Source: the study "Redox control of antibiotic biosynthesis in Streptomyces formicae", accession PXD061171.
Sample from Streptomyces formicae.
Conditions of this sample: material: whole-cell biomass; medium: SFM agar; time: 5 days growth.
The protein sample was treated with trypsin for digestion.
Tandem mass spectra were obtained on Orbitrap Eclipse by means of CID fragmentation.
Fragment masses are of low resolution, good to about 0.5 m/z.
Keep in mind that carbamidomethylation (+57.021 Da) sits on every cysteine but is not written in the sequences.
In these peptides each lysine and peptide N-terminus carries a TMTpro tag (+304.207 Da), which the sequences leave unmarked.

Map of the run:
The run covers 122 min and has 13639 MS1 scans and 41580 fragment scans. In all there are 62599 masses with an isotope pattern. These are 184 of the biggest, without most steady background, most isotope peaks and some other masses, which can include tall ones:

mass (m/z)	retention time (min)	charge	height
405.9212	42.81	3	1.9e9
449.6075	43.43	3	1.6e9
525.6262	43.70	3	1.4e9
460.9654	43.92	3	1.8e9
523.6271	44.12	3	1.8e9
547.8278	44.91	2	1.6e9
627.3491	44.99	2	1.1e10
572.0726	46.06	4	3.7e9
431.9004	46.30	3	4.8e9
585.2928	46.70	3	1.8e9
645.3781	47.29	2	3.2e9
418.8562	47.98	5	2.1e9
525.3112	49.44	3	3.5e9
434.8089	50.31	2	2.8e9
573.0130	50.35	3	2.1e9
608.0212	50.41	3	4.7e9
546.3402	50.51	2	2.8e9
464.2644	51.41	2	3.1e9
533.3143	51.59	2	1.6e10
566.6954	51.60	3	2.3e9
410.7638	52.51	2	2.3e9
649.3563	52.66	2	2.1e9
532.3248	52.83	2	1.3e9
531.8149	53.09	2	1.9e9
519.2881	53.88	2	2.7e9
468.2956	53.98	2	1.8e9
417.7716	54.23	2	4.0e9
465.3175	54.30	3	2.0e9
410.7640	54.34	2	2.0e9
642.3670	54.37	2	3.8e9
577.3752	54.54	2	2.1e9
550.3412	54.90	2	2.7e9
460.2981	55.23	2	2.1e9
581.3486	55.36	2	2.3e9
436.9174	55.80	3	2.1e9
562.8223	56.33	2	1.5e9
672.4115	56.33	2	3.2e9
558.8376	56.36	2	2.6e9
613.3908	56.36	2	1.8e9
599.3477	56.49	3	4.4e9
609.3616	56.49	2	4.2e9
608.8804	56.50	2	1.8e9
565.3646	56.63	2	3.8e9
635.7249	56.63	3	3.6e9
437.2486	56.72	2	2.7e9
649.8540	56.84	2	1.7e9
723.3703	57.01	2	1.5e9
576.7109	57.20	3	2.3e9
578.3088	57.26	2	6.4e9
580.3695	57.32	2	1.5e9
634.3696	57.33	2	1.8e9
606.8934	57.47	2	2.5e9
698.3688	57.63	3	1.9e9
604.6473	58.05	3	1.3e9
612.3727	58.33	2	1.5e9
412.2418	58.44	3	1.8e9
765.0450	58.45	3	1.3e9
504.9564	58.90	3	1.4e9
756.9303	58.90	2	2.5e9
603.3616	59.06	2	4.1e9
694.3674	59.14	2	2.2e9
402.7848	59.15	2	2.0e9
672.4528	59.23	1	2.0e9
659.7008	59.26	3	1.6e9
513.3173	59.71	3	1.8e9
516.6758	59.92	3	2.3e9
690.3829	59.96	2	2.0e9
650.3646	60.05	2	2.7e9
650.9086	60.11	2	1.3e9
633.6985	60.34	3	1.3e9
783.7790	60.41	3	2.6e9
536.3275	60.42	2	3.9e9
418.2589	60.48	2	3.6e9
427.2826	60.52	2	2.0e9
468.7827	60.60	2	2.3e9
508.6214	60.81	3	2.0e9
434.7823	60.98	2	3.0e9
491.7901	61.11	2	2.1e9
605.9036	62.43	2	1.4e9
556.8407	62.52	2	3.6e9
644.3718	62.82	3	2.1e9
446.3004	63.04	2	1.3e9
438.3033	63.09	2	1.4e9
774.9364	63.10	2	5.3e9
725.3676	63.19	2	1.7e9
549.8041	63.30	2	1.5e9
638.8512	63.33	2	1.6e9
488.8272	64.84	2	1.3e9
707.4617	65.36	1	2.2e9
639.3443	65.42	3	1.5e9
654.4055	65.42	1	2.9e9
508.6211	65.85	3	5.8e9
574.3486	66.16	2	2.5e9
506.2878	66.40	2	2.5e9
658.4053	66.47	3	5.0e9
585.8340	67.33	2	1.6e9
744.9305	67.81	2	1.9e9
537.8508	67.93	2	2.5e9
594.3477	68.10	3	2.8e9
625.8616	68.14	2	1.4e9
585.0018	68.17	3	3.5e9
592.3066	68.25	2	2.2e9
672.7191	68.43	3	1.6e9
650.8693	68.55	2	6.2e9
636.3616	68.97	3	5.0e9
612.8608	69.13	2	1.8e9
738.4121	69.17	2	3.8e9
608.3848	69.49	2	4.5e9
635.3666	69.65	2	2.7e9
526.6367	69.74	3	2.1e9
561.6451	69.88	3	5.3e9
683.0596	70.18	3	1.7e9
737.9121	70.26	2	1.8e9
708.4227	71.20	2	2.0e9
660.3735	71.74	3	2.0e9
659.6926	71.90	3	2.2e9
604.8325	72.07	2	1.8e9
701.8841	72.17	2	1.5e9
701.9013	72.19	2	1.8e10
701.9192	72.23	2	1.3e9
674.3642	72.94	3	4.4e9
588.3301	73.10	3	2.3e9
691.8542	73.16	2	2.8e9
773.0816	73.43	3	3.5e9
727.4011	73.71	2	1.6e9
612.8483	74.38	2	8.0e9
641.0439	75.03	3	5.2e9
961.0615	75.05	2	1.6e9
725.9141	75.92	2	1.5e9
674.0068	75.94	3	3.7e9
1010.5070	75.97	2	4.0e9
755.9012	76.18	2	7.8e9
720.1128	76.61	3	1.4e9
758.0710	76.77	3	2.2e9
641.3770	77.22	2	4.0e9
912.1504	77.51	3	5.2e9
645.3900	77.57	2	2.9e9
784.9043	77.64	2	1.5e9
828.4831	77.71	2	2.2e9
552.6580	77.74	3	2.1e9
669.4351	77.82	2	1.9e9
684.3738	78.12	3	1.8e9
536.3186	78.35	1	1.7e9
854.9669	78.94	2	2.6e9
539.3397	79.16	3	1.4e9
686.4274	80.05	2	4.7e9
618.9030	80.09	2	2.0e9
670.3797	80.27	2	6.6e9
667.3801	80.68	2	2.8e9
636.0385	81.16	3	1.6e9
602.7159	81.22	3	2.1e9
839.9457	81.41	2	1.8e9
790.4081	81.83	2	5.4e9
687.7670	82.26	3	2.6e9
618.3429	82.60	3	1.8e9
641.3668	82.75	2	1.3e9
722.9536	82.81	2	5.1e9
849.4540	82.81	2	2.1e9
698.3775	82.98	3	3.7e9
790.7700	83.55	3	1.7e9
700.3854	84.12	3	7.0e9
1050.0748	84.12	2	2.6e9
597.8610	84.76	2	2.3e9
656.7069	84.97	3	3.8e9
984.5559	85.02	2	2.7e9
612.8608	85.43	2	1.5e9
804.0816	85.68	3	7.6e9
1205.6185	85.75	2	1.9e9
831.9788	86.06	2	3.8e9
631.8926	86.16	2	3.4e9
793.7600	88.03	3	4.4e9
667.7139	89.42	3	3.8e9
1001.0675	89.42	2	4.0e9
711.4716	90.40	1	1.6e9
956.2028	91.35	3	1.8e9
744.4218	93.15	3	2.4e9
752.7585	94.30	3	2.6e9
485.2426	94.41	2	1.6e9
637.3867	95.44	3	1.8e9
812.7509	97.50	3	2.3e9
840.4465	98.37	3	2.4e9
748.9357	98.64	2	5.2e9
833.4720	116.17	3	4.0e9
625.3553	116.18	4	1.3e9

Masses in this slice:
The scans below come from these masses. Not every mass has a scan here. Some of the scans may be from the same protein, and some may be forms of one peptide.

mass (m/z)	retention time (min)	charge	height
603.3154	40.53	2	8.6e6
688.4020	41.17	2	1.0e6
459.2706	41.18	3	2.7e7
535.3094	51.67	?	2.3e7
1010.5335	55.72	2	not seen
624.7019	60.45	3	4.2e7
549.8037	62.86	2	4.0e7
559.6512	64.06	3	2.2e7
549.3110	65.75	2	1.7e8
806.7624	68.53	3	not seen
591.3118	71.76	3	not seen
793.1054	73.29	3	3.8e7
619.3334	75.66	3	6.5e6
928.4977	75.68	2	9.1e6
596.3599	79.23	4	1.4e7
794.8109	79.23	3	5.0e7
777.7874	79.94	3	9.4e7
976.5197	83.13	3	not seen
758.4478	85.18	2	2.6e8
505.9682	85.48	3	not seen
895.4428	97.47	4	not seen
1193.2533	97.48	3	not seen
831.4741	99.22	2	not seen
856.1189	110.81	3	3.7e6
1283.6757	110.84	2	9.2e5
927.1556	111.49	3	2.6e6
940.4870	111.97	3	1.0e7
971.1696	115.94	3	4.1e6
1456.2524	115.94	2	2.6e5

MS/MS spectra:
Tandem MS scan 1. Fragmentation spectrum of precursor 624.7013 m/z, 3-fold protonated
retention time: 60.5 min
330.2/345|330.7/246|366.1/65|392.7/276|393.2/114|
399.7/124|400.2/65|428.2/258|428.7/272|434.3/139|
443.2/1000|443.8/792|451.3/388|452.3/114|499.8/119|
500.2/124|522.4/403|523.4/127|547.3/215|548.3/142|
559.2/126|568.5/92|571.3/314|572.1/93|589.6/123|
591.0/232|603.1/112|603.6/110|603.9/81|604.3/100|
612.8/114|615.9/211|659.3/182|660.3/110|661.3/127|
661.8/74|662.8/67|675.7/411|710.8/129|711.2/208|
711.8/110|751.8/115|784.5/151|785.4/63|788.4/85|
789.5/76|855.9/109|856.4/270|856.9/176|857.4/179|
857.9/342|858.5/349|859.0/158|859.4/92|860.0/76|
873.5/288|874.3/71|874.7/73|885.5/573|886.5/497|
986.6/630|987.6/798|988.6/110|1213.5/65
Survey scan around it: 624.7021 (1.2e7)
Assigned peaks: no ion series assigned
ID: unknown

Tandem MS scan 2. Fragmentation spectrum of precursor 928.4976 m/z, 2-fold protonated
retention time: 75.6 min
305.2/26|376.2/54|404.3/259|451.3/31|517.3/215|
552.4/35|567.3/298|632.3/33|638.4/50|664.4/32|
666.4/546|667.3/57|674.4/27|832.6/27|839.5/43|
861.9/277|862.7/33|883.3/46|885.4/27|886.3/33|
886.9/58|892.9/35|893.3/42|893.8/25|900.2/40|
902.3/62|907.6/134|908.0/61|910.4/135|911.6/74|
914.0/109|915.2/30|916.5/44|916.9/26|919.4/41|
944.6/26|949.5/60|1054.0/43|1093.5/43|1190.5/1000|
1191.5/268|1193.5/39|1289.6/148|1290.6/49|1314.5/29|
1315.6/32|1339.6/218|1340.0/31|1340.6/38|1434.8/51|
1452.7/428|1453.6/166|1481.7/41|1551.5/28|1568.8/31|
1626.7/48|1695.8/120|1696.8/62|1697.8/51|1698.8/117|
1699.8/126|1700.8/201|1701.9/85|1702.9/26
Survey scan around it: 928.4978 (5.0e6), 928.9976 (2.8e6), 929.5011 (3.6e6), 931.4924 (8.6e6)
Assigned peaks: b1 404.3 | y5 517.3 | b2 567.3 | y6 632.3 | a3 638.4 | b3 666.4 | b3 isotope 667.3 | y8 907.6 | parent-H2O 2+ 919.4 | b6 949.5 | y10 1093.5 | y11 1190.5 | y11 isotope 1191.5 | y12 1289.6 | y12 isotope 1290.6 | b9 1339.6 | y13-H2O 1434.8 | y13 1452.7 | y13 isotope 1453.6 | b11 1481.7 | b12 1568.8
ID: VYVPGEQFDAASIR
Certainty: confident
Protein: Uncharacterized protein (KY5_0894c, A0A291Q2S6)

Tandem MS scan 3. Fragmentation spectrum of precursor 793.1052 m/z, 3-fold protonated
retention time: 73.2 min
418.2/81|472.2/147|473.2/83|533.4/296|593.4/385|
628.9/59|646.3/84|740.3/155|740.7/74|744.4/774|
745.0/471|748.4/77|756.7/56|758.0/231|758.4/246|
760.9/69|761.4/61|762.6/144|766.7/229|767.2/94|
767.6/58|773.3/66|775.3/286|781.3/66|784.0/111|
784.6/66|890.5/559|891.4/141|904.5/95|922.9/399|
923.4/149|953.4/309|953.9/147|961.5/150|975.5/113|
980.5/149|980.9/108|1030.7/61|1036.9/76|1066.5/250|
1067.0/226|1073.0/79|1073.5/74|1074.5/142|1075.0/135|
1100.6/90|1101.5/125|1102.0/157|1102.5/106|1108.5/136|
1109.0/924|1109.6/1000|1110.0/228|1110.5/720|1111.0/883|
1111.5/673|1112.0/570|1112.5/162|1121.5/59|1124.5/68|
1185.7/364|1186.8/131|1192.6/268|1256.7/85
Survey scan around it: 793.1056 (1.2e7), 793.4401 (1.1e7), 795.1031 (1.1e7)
Assigned peaks: b1 418.2 | y4 472.2 | b2 533.4 | y8 2+ 593.4 | y9 2+ 628.9 | b3 646.3 | y11 2+ 744.4 | b5 890.5 | b5 isotope 891.4 | y5 904.5 | y14 2+ 922.9 | b12 2+ 953.4 | b6 961.5 | y6 975.5 | y15 2+ 980.5 | b14 2+ 1066.5 | b15 2+ 1102.0 | b7 1121.5 | y8 1185.7 | y8 isotope 1186.8 | b8 1192.6 | y9 1256.7
ID: LDLEDACAPLAKPEAR
Certainty: confident
Protein: L-malyl-CoA/beta-methylmalyl-CoA lyase, actinobacterial type (KY5_6785c, A0A291QK24)

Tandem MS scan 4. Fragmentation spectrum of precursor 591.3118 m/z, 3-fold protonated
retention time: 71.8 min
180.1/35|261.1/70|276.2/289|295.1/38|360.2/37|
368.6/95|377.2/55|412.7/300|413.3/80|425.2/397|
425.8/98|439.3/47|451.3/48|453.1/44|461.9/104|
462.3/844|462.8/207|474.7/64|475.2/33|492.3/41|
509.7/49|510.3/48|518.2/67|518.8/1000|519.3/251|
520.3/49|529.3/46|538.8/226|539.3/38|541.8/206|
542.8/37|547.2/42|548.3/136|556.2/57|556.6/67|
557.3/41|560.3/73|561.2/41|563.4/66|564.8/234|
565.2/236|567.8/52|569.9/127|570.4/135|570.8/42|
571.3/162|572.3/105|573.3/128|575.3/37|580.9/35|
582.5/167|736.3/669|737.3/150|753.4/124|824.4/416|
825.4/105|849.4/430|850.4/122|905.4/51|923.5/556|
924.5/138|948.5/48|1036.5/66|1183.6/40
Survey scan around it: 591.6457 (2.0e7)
Assigned peaks: y2 276.2 | y6 2+ 368.6 | b5 2+ 412.7 | y7 2+ 425.2 | b6 2+ 462.3 | y8 2+ 474.7 | y4 492.3 | b7 2+ 518.8 | y10 2+ 567.8 | y5-H2O 571.3 | y6 736.3 | y6 isotope 737.3 | b4 753.4 | b5 824.4 | b5 isotope 825.4 | y7 849.4 | y7 isotope 850.4 | b6 923.5 | b6 isotope 924.5 | y8 948.5 | b7 1036.5 | b8 1183.6
ID: GYIDAVIM(+15.99)PSETR
Certainty: confident
Protein: Acetyl-coenzyme A carboxyl transferase alpha chain (KY5_5062c, A0A291QE44)

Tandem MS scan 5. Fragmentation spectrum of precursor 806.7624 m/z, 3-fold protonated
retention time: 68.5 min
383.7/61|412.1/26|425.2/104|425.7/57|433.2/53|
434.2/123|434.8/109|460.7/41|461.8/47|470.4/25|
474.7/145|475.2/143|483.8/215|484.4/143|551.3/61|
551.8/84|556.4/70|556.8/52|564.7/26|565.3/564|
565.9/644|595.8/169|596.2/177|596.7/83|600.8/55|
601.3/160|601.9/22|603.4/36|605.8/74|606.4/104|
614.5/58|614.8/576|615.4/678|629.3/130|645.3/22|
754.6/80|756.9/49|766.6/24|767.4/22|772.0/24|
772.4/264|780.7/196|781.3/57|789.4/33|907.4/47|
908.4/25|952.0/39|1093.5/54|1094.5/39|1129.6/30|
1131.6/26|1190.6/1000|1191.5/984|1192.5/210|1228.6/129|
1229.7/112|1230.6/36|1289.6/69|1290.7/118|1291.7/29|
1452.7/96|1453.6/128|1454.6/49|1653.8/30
Compared with scan 2, the neutral mass is about 562.28 Da heavier. Shared peaks include that scan's y8, y10, y11, y12 and y13. Moved by the same mass: scan 2's b2 to 1129.6 (b7 here), b3 to 1228.6 (b8 here).
Assigned peaks: b4 2+ 383.7 | b1 433.2 | b5 2+ 434.2 | b6 2+ 483.8 | b7 2+ 565.3 | y11 2+ 596.2 | a3 601.3 | b8 2+ 614.8 | b3 629.3 | y12 2+ 645.3 | b4 766.6 | y8 907.4 | y8 isotope 908.4 | y10 1093.5 | y10 isotope 1094.5 | b7 1129.6 | y11 1190.6 | b8 1228.6 | b8 isotope 1229.7 | y12 1289.6 | y13 1452.7
ID: QPVHTVYVPGEQFDAASIR
Certainty: confident
Protein: Uncharacterized protein (KY5_0894c, A0A291Q2S6)

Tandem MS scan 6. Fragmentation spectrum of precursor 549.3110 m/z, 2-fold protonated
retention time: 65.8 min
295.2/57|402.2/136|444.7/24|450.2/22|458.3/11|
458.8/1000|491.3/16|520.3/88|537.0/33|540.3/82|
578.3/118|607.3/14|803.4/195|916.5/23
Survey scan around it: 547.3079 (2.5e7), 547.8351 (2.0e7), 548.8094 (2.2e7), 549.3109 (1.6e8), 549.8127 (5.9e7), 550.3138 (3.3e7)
Assigned peaks: y2 295.2 | b2 491.3 | y4 520.3 | parent-H2O 2+ 540.3 | b3 578.3 | y5 607.3 | b5 803.4 | b6 916.5
ID: SVSPQLY
Certainty: confident
Protein: Electron transfer flavoprotein, alpha subunit (KY5_0896c, A0A291Q368)

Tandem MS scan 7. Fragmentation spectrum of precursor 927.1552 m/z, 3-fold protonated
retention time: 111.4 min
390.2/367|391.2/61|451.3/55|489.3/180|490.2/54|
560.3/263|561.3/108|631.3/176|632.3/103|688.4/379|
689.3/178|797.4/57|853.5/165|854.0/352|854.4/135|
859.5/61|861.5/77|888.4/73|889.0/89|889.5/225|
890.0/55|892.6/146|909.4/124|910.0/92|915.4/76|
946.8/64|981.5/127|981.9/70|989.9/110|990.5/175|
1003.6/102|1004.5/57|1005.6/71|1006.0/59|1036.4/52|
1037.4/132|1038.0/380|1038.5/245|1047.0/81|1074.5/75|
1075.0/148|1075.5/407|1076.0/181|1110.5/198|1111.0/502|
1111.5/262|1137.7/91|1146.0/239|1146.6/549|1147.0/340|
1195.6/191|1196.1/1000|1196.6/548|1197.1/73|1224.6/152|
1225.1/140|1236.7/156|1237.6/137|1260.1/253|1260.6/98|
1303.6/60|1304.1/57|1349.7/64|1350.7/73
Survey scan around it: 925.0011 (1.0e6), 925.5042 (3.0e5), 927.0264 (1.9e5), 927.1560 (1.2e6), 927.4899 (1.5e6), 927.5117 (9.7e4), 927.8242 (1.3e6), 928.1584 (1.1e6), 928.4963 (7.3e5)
Assigned peaks: y4 390.2 | y4 isotope 391.2 | y5 489.3 | y5 isotope 490.2 | y6 560.3 | y6 isotope 561.3 | y7 631.3 | y8 688.4 | y8 isotope 689.3 | b12 2+ 797.4 | b13 2+ 854.0 | a6 861.5 | y10 888.4 | b14 2+ 889.0 | b6 889.5 | b16 2+ 990.5 | y11 1003.6 | y11 isotope 1004.5 | b7 1036.4 | b17 2+ 1047.0 | y12 1074.5 | b18 2+ 1075.5 | b19 2+ 1111.0 | b20 2+ 1146.6 | b21 2+ 1196.1 | b22 2+ 1224.6 | b9 1236.7 | b9 isotope 1237.6 | b23 2+ 1260.1 | b10 1349.7
ID: VNGAENFSIIENLADSLGAAVGASR
Certainty: fairly confident
Protein: Electron transfer flavoprotein, alpha subunit (KY5_0896c, A0A291Q368)

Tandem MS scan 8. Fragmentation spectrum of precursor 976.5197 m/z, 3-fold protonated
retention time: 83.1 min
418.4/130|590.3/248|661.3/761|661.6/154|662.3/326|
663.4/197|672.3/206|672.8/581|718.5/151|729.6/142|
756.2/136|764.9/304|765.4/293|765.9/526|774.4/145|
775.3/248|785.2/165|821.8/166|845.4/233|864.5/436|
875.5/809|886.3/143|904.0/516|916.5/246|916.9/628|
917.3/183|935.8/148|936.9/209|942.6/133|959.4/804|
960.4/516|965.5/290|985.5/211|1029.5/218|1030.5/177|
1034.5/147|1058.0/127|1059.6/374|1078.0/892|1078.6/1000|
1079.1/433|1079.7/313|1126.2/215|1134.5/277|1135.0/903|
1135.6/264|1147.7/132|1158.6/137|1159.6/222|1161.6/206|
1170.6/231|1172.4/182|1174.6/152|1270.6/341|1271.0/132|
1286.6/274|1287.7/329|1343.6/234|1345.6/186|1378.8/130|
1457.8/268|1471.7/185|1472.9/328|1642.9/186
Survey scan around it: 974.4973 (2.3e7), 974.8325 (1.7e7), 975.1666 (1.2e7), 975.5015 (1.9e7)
Assigned peaks: b1 418.4 | y5 590.3 | y6 661.3 | b12 2+ 764.9 | y7 774.4 | b13 2+ 821.8 | y8 845.4 | b6 916.5 | b15 2+ 935.8 | y9 959.4 | y9 isotope 960.4 | b16 2+ 985.5 | b7 1029.5 | b7 isotope 1030.5 | b18 2+ 1078.0 | b19 2+ 1134.5 | b8 1158.6 | y22 2+ 1170.6 | y11 1172.4 | y12 1286.6 | b10 1343.6 | b11 1471.7
ID: IGIEAQIENAQGLNNVNAIAEASQR
Certainty: confident
Protein: L-malyl-CoA/beta-methylmalyl-CoA lyase, actinobacterial type (KY5_6785c, A0A291QK24)

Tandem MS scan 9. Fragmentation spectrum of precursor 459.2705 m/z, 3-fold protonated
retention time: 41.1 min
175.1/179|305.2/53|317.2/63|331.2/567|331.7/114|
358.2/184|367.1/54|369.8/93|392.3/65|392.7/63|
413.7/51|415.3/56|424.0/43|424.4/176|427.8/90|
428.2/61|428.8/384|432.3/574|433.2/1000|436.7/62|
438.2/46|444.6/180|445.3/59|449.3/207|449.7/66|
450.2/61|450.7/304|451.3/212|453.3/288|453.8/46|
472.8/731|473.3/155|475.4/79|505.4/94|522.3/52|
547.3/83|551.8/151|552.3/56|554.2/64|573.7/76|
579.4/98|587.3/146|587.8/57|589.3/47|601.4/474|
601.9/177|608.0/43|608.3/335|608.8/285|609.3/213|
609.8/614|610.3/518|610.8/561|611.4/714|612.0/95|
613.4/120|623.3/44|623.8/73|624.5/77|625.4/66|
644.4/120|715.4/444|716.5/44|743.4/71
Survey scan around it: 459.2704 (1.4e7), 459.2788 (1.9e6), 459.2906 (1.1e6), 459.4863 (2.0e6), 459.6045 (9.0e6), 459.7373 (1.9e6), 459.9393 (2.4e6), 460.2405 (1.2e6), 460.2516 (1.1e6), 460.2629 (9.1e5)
Assigned peaks: y1 175.1 | b3 2+ 331.2 | y7 2+ or y3-NH3 358.2 | b1 392.3 | y4 432.3 | parent-H2O 3+ 453.3 | b6 2+ 472.8 | b2 505.4 | y5 547.3 | b8 2+ 551.8 | b9 2+ 601.4 | b3-NH3 644.4 | y7 715.4 | y7 isotope 716.5
ID: SLRPADGTVR
Certainty: confident
Protein: ABC transporter domain-containing protein (KY5_0611c, A0A291Q1P4)

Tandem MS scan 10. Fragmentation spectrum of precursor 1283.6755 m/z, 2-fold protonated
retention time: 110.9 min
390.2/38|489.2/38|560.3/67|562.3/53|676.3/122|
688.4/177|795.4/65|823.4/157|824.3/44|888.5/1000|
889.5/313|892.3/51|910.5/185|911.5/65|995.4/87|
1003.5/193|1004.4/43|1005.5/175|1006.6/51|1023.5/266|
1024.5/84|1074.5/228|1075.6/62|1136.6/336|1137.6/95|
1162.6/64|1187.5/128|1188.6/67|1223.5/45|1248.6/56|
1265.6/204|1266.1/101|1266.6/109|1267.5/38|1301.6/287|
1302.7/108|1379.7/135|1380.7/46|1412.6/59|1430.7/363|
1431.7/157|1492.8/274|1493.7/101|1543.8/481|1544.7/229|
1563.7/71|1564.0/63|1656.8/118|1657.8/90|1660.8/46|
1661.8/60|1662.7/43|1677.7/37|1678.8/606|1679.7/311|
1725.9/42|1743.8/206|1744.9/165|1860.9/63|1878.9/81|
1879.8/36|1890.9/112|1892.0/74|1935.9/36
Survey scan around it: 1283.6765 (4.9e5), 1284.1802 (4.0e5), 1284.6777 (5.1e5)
Against scan 7, this peptide measures about 213.11 Da lighter. Recurring here: that scan's y4, y5, y6, y8, y10, y11 and y12. Shifted by that mass: scan 7's b6 to 676.3 (b4 here), b7 to 823.4 (b5 here), b9 to 1023.5 (b7 here), b10 to 1136.6 (b8 here).
Assigned peaks: y4 390.2 | y5 489.2 | y6 560.3 | b3 562.3 | b4 676.3 | y8 688.4 | a5 795.4 | b5 823.4 | b5 isotope 824.3 | y10 888.5 | y10 isotope 889.5 | b6-H2O 892.3 | b6 910.5 | b6 isotope 911.5 | a7 995.4 | y11 1003.5 | y11 isotope 1004.4 | b7-H2O 1005.5 | b7 1023.5 | b7 isotope 1024.5 | y12 1074.5 | y12 isotope 1075.6 | b8 1136.6 | b8 isotope 1137.6 | y13 1187.5 | y13 isotope 1188.6 | b9-NH3 1248.6 | b9 1265.6 | y14 1301.6 | y14 isotope 1302.7 | b10 1379.7 | b10 isotope 1380.7 | y15-H2O 1412.6 | y15 1430.7 | y15 isotope 1431.7 | b11 1492.8 | b11 isotope 1493.7 | y16 1543.8 | y16 isotope 1544.7 | b12 1563.7 | y17 1656.8 | y17 isotope 1657.8 | b13-H2O 1660.8 | b13-NH3 1661.8 | b13-NH3 isotope 1662.7 | b13 1678.8 | b13 isotope 1679.7 | y18-H2O 1725.9 | y18 1743.8 | y18 isotope 1744.9 | b15-H2O 1860.9 | b15 1878.9 | b15 isotope 1879.8 | y19 1890.9 | y19 isotope 1892.0 | b16 1935.9
ID: GAENFSIIENLADSLGAAVGASR
Certainty: confident
Protein: Electron transfer flavoprotein, alpha subunit (KY5_0896c, A0A291Q368)

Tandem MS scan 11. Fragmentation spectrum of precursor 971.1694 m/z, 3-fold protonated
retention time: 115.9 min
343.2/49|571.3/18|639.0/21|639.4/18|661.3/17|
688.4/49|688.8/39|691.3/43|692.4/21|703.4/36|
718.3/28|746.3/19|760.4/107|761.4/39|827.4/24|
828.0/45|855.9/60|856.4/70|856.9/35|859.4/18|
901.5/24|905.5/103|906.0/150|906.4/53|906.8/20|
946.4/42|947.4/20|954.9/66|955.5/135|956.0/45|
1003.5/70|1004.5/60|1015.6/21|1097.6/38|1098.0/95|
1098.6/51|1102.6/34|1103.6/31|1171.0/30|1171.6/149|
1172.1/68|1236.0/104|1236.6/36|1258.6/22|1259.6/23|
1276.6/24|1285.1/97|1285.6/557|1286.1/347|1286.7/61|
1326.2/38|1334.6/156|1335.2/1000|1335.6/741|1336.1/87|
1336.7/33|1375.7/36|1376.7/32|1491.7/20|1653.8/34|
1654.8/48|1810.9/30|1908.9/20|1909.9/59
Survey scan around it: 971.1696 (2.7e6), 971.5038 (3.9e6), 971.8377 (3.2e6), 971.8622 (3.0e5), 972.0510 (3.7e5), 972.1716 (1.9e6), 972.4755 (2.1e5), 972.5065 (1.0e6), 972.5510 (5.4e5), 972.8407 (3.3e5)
Assigned peaks: y3 343.2 | y5 571.3 | b4 691.3 | b4 isotope 692.4 | y6 718.3 | a5 760.4 | b12 2+ 827.4 | b13 2+ 855.9 | b6 901.5 | b14 2+ 906.0 | y8 946.4 | y8 isotope 947.4 | b15 2+ 955.5 | y9 1003.5 | b18 2+ 1098.0 | y10 1102.6 | b19 2+ 1171.6 | b20 2+ 1236.0 | b9 1276.6 | b21 2+ 1285.6 | b22 2+ 1335.2 | b10 1375.7 | b10 isotope 1376.7 | b12 1653.8 | b15 1908.9
ID: DAEAPIFDLVDYGVVGDLFEVVPQ
Certainty: fairly confident
Protein: Electron transfer flavoprotein, alpha subunit (KY5_0896c, A0A291Q368)

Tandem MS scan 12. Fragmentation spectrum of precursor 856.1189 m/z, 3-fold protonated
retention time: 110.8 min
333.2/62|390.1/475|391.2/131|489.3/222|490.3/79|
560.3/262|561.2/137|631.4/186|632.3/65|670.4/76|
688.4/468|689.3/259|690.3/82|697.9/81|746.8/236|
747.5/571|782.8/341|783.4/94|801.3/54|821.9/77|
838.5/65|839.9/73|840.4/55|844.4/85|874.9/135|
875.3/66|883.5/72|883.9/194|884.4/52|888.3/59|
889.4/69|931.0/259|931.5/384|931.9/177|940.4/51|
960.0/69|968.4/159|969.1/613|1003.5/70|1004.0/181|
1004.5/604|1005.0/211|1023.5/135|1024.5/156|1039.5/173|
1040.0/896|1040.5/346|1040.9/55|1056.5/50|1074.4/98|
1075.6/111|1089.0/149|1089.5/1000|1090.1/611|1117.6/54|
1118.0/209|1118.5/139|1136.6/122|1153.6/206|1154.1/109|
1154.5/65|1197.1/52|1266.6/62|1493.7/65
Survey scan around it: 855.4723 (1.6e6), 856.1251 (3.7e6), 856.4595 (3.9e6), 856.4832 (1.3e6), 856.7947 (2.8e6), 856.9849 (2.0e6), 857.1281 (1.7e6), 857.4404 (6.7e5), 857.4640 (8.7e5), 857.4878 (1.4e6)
The same neutral mass as scan 10, at another charge and at about the same time. Shared peaks include that scan's b7, b8, y4, y5, y6, y8, y11 and y12.
Assigned peaks: y3 333.2 | y4 390.1 | y4 isotope 391.2 | y5 489.3 | y5 isotope 490.3 | y6 560.3 | y7 631.4 | y7 isotope 632.3 | y8-H2O 670.4 | y8 688.4 | y8 isotope 689.3 | b11 2+ 746.8 | b12 2+ 782.8 | y9-H2O 783.4 | y9 801.3 | b13 2+ 839.9 | b14 2+ 883.9 | b15-H2O 2+ 931.0 | b16 2+ 968.4 | y11 1003.5 | b17 2+ 1004.5 | b7 1023.5 | b18 2+ 1040.0 | y12-H2O 1056.5 | y12 1074.4 | b19 2+ 1089.5 | b20 2+ 1118.0 | b8-H2O 1118.5 | b8 1136.6 | b21 2+ 1153.6 | b22 2+ 1197.1
ID: GAENFSIIENLADSLGAAVGASR
Certainty: confident
Protein: Electron transfer flavoprotein, alpha subunit (KY5_0896c, A0A291Q368)

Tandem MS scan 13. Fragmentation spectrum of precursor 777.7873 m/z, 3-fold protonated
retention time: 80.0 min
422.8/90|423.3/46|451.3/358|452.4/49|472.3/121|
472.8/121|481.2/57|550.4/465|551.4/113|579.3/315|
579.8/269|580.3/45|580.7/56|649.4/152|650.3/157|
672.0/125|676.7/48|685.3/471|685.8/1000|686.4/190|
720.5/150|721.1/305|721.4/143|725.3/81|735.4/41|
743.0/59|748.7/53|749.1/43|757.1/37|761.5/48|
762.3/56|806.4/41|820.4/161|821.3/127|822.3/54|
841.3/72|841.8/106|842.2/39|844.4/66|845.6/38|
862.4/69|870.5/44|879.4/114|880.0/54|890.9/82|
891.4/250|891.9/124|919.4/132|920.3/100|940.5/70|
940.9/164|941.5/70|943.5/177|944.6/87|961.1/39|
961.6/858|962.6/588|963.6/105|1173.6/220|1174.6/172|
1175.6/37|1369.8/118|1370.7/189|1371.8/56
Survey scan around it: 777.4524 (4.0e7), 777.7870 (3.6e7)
Assigned peaks: no ion series assigned
ID: unidentified

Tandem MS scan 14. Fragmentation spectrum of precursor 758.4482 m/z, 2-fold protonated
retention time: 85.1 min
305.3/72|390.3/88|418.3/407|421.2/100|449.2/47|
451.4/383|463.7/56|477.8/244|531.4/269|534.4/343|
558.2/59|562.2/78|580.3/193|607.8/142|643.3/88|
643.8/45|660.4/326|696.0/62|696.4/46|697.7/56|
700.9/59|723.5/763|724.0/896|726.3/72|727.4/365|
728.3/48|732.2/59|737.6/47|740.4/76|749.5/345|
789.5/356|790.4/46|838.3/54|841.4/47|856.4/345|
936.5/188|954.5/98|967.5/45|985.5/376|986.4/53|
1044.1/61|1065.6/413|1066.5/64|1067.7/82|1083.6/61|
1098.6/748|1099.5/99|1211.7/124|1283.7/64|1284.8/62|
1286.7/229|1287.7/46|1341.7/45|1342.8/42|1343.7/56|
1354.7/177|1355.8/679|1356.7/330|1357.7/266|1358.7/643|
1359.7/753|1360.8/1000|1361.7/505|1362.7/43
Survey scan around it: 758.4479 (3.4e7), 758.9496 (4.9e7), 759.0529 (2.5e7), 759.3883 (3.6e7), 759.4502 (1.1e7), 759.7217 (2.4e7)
Assigned peaks: a1 390.3 | b1 418.3 | y1 451.4 | b2 531.4 | y2-H2O 562.2 | y2 580.3 | b3 660.4 | y3 727.4 | y3 isotope 728.3 | parent-H2O 2+ 749.5 | b4 789.5 | b4 isotope 790.4 | y4 856.4 | b5 936.5 | y5-H2O 967.5 | y5 985.5 | y5 isotope 986.4 | b6 1065.6 | b6 isotope 1066.5 | y6 1098.6 | y6 isotope 1099.5
ID: LLEEFEK
Certainty: confident
Protein: Uncharacterized protein (KY5_0894c, A0A291Q2S6)

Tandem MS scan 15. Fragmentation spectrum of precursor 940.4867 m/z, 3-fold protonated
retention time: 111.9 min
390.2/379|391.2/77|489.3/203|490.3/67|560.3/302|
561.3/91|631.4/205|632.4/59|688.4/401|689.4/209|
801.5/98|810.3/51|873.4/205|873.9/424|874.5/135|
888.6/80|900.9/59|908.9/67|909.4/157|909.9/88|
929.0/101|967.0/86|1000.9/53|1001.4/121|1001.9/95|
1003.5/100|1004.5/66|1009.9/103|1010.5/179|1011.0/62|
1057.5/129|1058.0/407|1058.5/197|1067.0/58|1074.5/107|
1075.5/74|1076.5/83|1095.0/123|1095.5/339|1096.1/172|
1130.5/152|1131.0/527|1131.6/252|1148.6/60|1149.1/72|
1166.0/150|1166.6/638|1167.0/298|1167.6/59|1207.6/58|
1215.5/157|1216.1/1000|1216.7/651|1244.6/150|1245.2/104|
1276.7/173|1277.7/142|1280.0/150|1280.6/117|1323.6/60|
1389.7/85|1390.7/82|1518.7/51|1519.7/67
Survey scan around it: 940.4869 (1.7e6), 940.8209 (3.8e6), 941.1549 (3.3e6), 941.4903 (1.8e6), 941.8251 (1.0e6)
Assigned peaks: y4 390.2 | y4 isotope 391.2 | y5 489.3 | y5 isotope 490.3 | y6 560.3 | y6 isotope 561.3 | y7 631.4 | y7 isotope 632.4 | y8 688.4 | y8 isotope 689.4 | y9 801.5 | b14 2+ 873.9 | y10 888.6 | b15 2+ 909.4 | y11 1003.5 | y11 isotope 1004.5 | b17 2+ 1010.5 | y12-NH3 or b18-H2O 2+ 1057.5 | b8-H2O or y21-H2O 2+ 1058.5 | y12 1074.5 | y12 isotope 1075.5 | b8 1076.5 | b19 2+ 1095.5 | b20 2+ 1131.0 | y23 2+ 1131.6 | b21 2+ 1166.6 | b22 2+ 1216.1 | b10 1276.7 | b10 isotope 1277.7 | b24 2+ 1280.0 | b25 2+ 1323.6 | b11 1389.7 | b11 isotope 1390.7 | b12 1518.7
ID: GVN(-17.03)GAENFSIIENLADSLGAAVGASR
Certainty: tentative
Competing matches: GVNGAEN(-17.03)FSIIENLADSLGAAVGASR, doubtful
Localization is not certain.
Protein: Electron transfer flavoprotein, alpha subunit (KY5_0896c, A0A291Q368), if the peptide is right

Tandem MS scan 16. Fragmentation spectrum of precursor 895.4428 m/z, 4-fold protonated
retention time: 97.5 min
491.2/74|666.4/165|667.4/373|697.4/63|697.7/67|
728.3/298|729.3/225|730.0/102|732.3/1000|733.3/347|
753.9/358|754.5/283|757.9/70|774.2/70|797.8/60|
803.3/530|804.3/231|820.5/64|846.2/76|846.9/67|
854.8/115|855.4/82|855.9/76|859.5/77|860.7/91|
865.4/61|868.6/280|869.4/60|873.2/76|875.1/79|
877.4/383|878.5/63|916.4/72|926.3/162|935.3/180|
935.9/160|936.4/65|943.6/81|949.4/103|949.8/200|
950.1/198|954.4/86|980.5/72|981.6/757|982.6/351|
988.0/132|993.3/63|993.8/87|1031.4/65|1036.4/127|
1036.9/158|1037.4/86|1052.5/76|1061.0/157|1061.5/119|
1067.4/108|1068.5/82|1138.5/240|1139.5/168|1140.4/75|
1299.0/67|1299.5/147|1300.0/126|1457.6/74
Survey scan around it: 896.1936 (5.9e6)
Assigned peaks: y6 732.3 | y6 isotope 733.3 | b11 2+ 753.9 | y7 803.3 | y7 isotope 804.3 | b5 868.6 | b5 isotope 869.4 | y8 916.4 | y17 2+ 935.3 | b6 981.6 | b6 isotope 982.6 | b16 2+ 988.0 | y18 2+ 993.3 | y9 1031.4 | y19 2+ 1036.9 | b17 2+ 1061.0 | y24 2+ 1299.5 | y13 1457.6
ID: SLLSYLPSNNLSDPPAFPEEADLAPTDEDR picked at isotope +1
Certainty: fairly confident
Protein: Acetyl-coenzyme A carboxyl transferase alpha chain (KY5_5062c, A0A291QE44)

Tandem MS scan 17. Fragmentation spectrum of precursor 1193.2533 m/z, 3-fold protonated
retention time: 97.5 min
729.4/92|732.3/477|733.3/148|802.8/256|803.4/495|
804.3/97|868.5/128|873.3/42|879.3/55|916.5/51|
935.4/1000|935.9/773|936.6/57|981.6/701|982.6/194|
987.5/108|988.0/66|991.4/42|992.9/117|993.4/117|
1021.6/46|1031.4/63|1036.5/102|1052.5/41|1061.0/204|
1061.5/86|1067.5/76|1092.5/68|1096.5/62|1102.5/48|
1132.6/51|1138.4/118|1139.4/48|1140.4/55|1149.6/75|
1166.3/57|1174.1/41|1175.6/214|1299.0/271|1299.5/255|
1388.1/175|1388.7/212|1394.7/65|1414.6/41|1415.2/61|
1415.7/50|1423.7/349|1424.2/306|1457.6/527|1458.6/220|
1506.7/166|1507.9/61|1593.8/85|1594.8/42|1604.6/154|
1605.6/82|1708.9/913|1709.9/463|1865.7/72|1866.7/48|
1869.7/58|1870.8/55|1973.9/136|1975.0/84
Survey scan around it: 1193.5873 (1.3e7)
Assigned peaks: y13 2+ 729.4 | y6 732.3 | y6 isotope 733.3 | y14 2+ 802.8 | y7 803.4 | y7 isotope 804.3 | b5 868.5 | y8 916.5 | y17 2+ 935.4 | b6 981.6 | b6 isotope 982.6 | b16 2+ 987.5 | y18 2+ 993.4 | y9 1031.4 | y19 2+ 1036.5 | b17 2+ 1061.0 | y10 1102.5 | b19 2+ 1174.1 | y24 2+ 1299.0 | b23 2+ 1388.7 | b24-H2O 2+ 1414.6 | b24 2+ 1423.7 | y13 1457.6 | y13 isotope 1458.6 | b11 1506.7 | b11 isotope 1507.9 | b12 or y29 2+ 1593.8 | y14 1604.6 | y14 isotope 1605.6 | b13 1708.9 | b13 isotope 1709.9 | y17 1869.7 | y17 isotope 1870.8 | b16 1973.9 | b16 isotope 1975.0
ID: SLLSYLPSNNLSDPPAFPEEADLAPTDEDR
Certainty: fairly confident
Protein: Acetyl-coenzyme A carboxyl transferase alpha chain (KY5_5062c, A0A291QE44)

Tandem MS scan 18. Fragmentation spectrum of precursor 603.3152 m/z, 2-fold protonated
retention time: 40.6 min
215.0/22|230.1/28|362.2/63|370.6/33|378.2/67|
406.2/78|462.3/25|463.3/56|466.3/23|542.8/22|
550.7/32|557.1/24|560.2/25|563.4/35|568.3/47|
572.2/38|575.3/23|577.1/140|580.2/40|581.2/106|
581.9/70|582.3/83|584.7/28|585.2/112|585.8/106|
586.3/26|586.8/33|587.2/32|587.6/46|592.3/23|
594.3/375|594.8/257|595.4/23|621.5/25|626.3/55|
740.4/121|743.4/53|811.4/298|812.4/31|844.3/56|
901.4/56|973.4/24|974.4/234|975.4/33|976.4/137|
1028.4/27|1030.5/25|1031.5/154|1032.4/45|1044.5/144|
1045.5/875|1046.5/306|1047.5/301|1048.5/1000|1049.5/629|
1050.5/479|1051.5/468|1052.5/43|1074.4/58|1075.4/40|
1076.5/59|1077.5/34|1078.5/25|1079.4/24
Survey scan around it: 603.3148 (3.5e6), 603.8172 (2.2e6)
Assigned peaks: y2-NH3 215.0 | b1 362.2 | y3-NH3 378.2 | b2 463.3 | y4 466.3 | y5-NH3 563.4 | y5 580.2 | parent-H2O 2+ 594.3 | b3 626.3 | b4 740.4 | y6 743.4 | b5 811.4 | b5 isotope 812.4 | y7 844.3 | b6 974.4 | b6 isotope 975.4 | b7 1031.5 | b7 isotope 1032.4
ID: GTYNAYGR
Certainty: confident
Protein: Uncharacterized protein (KY5_4825c, A0A291QEH3)

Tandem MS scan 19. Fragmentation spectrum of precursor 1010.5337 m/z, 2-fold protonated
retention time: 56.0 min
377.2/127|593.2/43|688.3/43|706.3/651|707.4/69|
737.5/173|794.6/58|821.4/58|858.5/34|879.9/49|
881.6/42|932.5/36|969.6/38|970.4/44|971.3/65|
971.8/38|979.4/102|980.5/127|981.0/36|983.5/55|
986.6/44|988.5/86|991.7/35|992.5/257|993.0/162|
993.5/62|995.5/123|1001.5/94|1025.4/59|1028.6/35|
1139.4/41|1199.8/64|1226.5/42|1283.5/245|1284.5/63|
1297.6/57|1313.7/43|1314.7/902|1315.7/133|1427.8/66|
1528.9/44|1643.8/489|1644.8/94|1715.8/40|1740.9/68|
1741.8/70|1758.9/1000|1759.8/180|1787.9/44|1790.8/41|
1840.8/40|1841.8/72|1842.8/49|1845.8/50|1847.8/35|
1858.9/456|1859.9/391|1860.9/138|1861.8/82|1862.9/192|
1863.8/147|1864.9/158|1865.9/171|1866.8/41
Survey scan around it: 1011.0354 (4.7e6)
Assigned peaks: y3 377.2 | y5 593.2 | y6-H2O 688.3 | y6 706.3 | y6 isotope 707.4 | b1 737.5 | b2 794.6 | y7 821.4 | b11 2+ 879.9 | b3 881.6 | b4 995.5 | parent-H2O 2+ 1001.5 | y9 1025.4 | y10 1139.4 | b6 1199.8 | y11 1226.5 | y12 1283.5 | y12 isotope 1284.5 | b7-NH3 1297.6 | b7 1314.7 | b7 isotope 1315.7 | b8 1427.8 | b9 1528.9 | b10 1643.8 | b10 isotope 1644.8 | b11-H2O 1740.9 | b11 1758.9 | b11 isotope 1759.8 | b12 1845.8
ID: KGSNGFDLTDDSR
Certainty: confident
Protein: Neutral metalloproteinase (KY5_5585c, A0A291QGM5)

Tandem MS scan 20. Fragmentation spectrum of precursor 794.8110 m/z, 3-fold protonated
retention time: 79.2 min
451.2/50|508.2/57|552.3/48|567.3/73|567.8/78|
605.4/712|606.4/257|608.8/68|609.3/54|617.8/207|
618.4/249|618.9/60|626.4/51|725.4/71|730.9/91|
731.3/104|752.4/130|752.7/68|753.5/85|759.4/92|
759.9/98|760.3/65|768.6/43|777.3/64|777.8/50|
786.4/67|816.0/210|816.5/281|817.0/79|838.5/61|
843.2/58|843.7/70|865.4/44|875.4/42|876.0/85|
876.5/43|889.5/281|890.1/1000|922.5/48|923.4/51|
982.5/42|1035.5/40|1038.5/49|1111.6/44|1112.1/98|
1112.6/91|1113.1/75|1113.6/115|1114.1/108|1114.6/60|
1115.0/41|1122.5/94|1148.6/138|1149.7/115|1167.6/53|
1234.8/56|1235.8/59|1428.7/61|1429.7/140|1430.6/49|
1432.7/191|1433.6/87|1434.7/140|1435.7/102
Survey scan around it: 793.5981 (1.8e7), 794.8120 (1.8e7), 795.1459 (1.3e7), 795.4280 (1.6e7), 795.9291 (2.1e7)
Assigned peaks: y1 451.2 | y2 508.2 | b5 2+ 567.3 | y3 605.4 | y3 isotope 606.4 | b6 2+ 618.4 | b8 2+ 731.3 | y4 752.4 | b9 2+ 759.9 | b10 2+ 816.0 | y5 865.4 | b11 2+ 889.5 | y6 922.5 | b3 923.4 | y8 1148.6 | y8 isotope 1149.7 | b6 1234.8
ID: DKAPLTPEGLFPGK
Certainty: confident
Protein: Uncharacterized protein (KY5_4825c, A0A291QEH3)

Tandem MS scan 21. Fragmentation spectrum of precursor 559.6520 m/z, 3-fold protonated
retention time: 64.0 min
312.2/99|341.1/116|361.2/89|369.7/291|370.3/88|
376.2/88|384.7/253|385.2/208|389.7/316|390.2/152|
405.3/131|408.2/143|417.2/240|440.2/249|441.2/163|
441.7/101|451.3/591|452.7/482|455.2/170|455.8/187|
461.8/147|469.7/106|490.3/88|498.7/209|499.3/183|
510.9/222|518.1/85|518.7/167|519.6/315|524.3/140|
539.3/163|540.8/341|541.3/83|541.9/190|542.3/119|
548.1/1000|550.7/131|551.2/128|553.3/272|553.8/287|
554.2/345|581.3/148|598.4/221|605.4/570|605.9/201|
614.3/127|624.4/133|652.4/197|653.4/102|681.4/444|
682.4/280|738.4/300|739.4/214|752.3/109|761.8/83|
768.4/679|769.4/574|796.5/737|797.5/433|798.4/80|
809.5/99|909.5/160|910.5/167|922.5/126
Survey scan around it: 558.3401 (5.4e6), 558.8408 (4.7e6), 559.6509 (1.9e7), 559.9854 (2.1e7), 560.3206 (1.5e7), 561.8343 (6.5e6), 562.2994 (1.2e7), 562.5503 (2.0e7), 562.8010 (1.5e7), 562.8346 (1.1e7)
Assigned peaks: y2 312.2 | y6 2+ 341.1 | y7 2+ 384.7 | y3 440.2 | b6 2+ 455.2 | y9 2+ 469.7 | b7 2+ 498.7 | y4 553.3 | b2 581.3 | y12 2+ 605.4 | y5 624.4 | b3 652.4 | b3 isotope 653.4 | y6 681.4 | y7 768.4 | b5 796.5 | b5 isotope 797.5 | b6 909.5
ID: YIASGISGAIQHR
Certainty: confident
Protein: Electron transfer flavoprotein, alpha subunit (KY5_0896c, A0A291Q368)

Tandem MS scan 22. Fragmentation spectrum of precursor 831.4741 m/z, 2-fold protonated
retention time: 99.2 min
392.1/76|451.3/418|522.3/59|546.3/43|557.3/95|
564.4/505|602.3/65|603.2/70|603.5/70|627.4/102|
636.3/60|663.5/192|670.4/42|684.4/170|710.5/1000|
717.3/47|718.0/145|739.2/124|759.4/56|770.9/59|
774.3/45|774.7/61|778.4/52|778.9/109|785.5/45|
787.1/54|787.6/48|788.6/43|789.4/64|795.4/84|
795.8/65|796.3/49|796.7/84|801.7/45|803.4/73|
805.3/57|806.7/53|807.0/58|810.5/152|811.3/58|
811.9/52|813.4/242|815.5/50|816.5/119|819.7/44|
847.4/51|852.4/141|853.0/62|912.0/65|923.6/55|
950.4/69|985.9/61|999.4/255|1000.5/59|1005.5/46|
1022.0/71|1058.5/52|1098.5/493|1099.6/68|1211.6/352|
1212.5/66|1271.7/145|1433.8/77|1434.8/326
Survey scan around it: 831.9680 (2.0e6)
Assigned peaks: no ion series assigned
ID: no reliable match

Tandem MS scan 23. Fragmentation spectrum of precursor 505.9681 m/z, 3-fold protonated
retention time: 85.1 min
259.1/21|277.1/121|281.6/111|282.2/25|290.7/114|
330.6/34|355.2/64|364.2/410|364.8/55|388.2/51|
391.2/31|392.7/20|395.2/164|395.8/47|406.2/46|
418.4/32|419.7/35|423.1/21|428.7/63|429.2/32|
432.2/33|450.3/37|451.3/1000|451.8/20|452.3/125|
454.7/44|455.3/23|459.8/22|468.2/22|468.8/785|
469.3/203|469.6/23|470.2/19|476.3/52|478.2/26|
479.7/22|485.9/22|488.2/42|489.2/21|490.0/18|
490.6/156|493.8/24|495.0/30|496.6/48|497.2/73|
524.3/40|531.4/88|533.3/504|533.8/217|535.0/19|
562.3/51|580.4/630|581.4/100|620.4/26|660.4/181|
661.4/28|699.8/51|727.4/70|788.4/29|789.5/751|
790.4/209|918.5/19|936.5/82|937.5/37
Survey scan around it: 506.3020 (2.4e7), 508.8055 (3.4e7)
Same neutral mass as scan 14, in a different charge state and at about the same time. The peaks in common include that scan's b1, b2, b3, b4, b5, y1, y2 and y3.
Assigned peaks: y2 2+ 290.7 | y3 2+ 364.2 | b4 2+ 395.2 | b1 418.4 | y4 2+ 428.7 | y1 451.3 | b5 2+ 468.8 | b2 531.4 | b6 2+ 533.3 | y2-H2O 562.3 | y2 580.4 | y2 isotope 581.4 | b3 660.4 | b3 isotope 661.4 | y3 727.4 | b4 789.5 | b4 isotope 790.4 | b5 936.5 | b5 isotope 937.5
ID: LLEEFEK
Certainty: confident
Protein: Uncharacterized protein (KY5_0894c, A0A291Q2S6)

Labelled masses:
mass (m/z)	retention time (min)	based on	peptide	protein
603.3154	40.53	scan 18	GTYNAYGR	Uncharacterized protein (A0A291QEH3)
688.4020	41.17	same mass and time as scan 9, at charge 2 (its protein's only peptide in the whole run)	SLRPADGTVR	ABC transporter domain-containing protein (A0A291Q1P4) (rests on one peptide)
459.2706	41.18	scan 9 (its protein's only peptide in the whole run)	SLRPADGTVR	ABC transporter domain-containing protein (A0A291Q1P4) (rests on one peptide)
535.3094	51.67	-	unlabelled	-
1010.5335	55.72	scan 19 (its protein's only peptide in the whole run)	KGSNGFDLTDDSR	Neutral metalloproteinase (A0A291QGM5) (rests on one peptide)
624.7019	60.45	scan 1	unlabelled	-
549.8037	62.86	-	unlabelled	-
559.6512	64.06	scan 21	YIASGISGAIQHR	Electron transfer flavoprotein, alpha subunit (A0A291Q368)
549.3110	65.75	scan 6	SVSPQLY	Electron transfer flavoprotein, alpha subunit (A0A291Q368)
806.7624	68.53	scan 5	QPVHTVYVPGEQFDAASIR	Uncharacterized protein (A0A291Q2S6)
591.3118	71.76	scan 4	GYIDAVIM(+15.99)PSETR	Acetyl-coenzyme A carboxyl transferase alpha chain (A0A291QE44)
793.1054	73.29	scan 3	LDLEDACAPLAKPEAR	L-malyl-CoA/beta-methylmalyl-CoA lyase, actinobacterial type (A0A291QK24)
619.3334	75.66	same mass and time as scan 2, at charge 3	VYVPGEQFDAASIR	Uncharacterized protein (A0A291Q2S6)
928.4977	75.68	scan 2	VYVPGEQFDAASIR	Uncharacterized protein (A0A291Q2S6)
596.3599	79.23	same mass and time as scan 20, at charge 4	DKAPLTPEGLFPGK	Uncharacterized protein (A0A291QEH3)
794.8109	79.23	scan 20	DKAPLTPEGLFPGK	Uncharacterized protein (A0A291QEH3)
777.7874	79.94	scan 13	unlabelled	-
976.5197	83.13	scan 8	IGIEAQIENAQGLNNVNAIAEASQR	L-malyl-CoA/beta-methylmalyl-CoA lyase, actinobacterial type (A0A291QK24)
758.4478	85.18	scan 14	LLEEFEK	Uncharacterized protein (A0A291Q2S6)
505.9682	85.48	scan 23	LLEEFEK	Uncharacterized protein (A0A291Q2S6)
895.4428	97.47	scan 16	SLLSYLPSNNLSDPPAFPEEADLAPTDEDR picked at isotope +1	Acetyl-coenzyme A carboxyl transferase alpha chain (A0A291QE44)
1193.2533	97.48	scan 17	SLLSYLPSNNLSDPPAFPEEADLAPTDEDR	Acetyl-coenzyme A carboxyl transferase alpha chain (A0A291QE44)
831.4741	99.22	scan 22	unlabelled	-
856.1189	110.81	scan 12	GAENFSIIENLADSLGAAVGASR	Electron transfer flavoprotein, alpha subunit (A0A291Q368)
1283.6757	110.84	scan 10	GAENFSIIENLADSLGAAVGASR	Electron transfer flavoprotein, alpha subunit (A0A291Q368)
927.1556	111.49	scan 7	VNGAENFSIIENLADSLGAAVGASR	Electron transfer flavoprotein, alpha subunit (A0A291Q368)
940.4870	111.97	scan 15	GVN(-17.03)GAENFSIIENLADSLGAAVGASR (only a guess)	Electron transfer flavoprotein, alpha subunit (A0A291Q368), if the peptide is right
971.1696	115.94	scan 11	DAEAPIFDLVDYGVVGDLFEVVPQ	Electron transfer flavoprotein, alpha subunit (A0A291Q368)
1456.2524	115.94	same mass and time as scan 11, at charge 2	DAEAPIFDLVDYGVVGDLFEVVPQ	Electron transfer flavoprotein, alpha subunit (A0A291Q368)

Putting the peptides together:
- Scans 2, 5, 14 and 23: 3 peptides of Uncharacterized protein (KY5_0894c, A0A291Q2S6). These scans cover residues 42-60 and 202-208 of its 430 residues.
- Scans 3 and 8: 2 peptides of L-malyl-CoA/beta-methylmalyl-CoA lyase, actinobacterial type (KY5_6785c, A0A291QK24). These scans cover residues 38-53 and 132-156 of its 321 residues.
- Scans 4, 16 and 17: 2 peptides of Acetyl-coenzyme A carboxyl transferase alpha chain (KY5_5062c, A0A291QE44). These scans cover residues 248-277 and 485-497 of its 524 residues.
- Scans 6, 7, 10, 11, 12 and 21: 5 peptides of Electron transfer flavoprotein, alpha subunit (KY5_0896c, A0A291Q368). These scans cover residues 210-234, 254-272 and 287-310 of its 320 residues. Scan 15 may belong here too.
- Scans 18 and 20: 2 peptides of Uncharacterized protein (KY5_4825c, A0A291QEH3). These scans cover residues 119-132 and 228-235 of its 289 residues.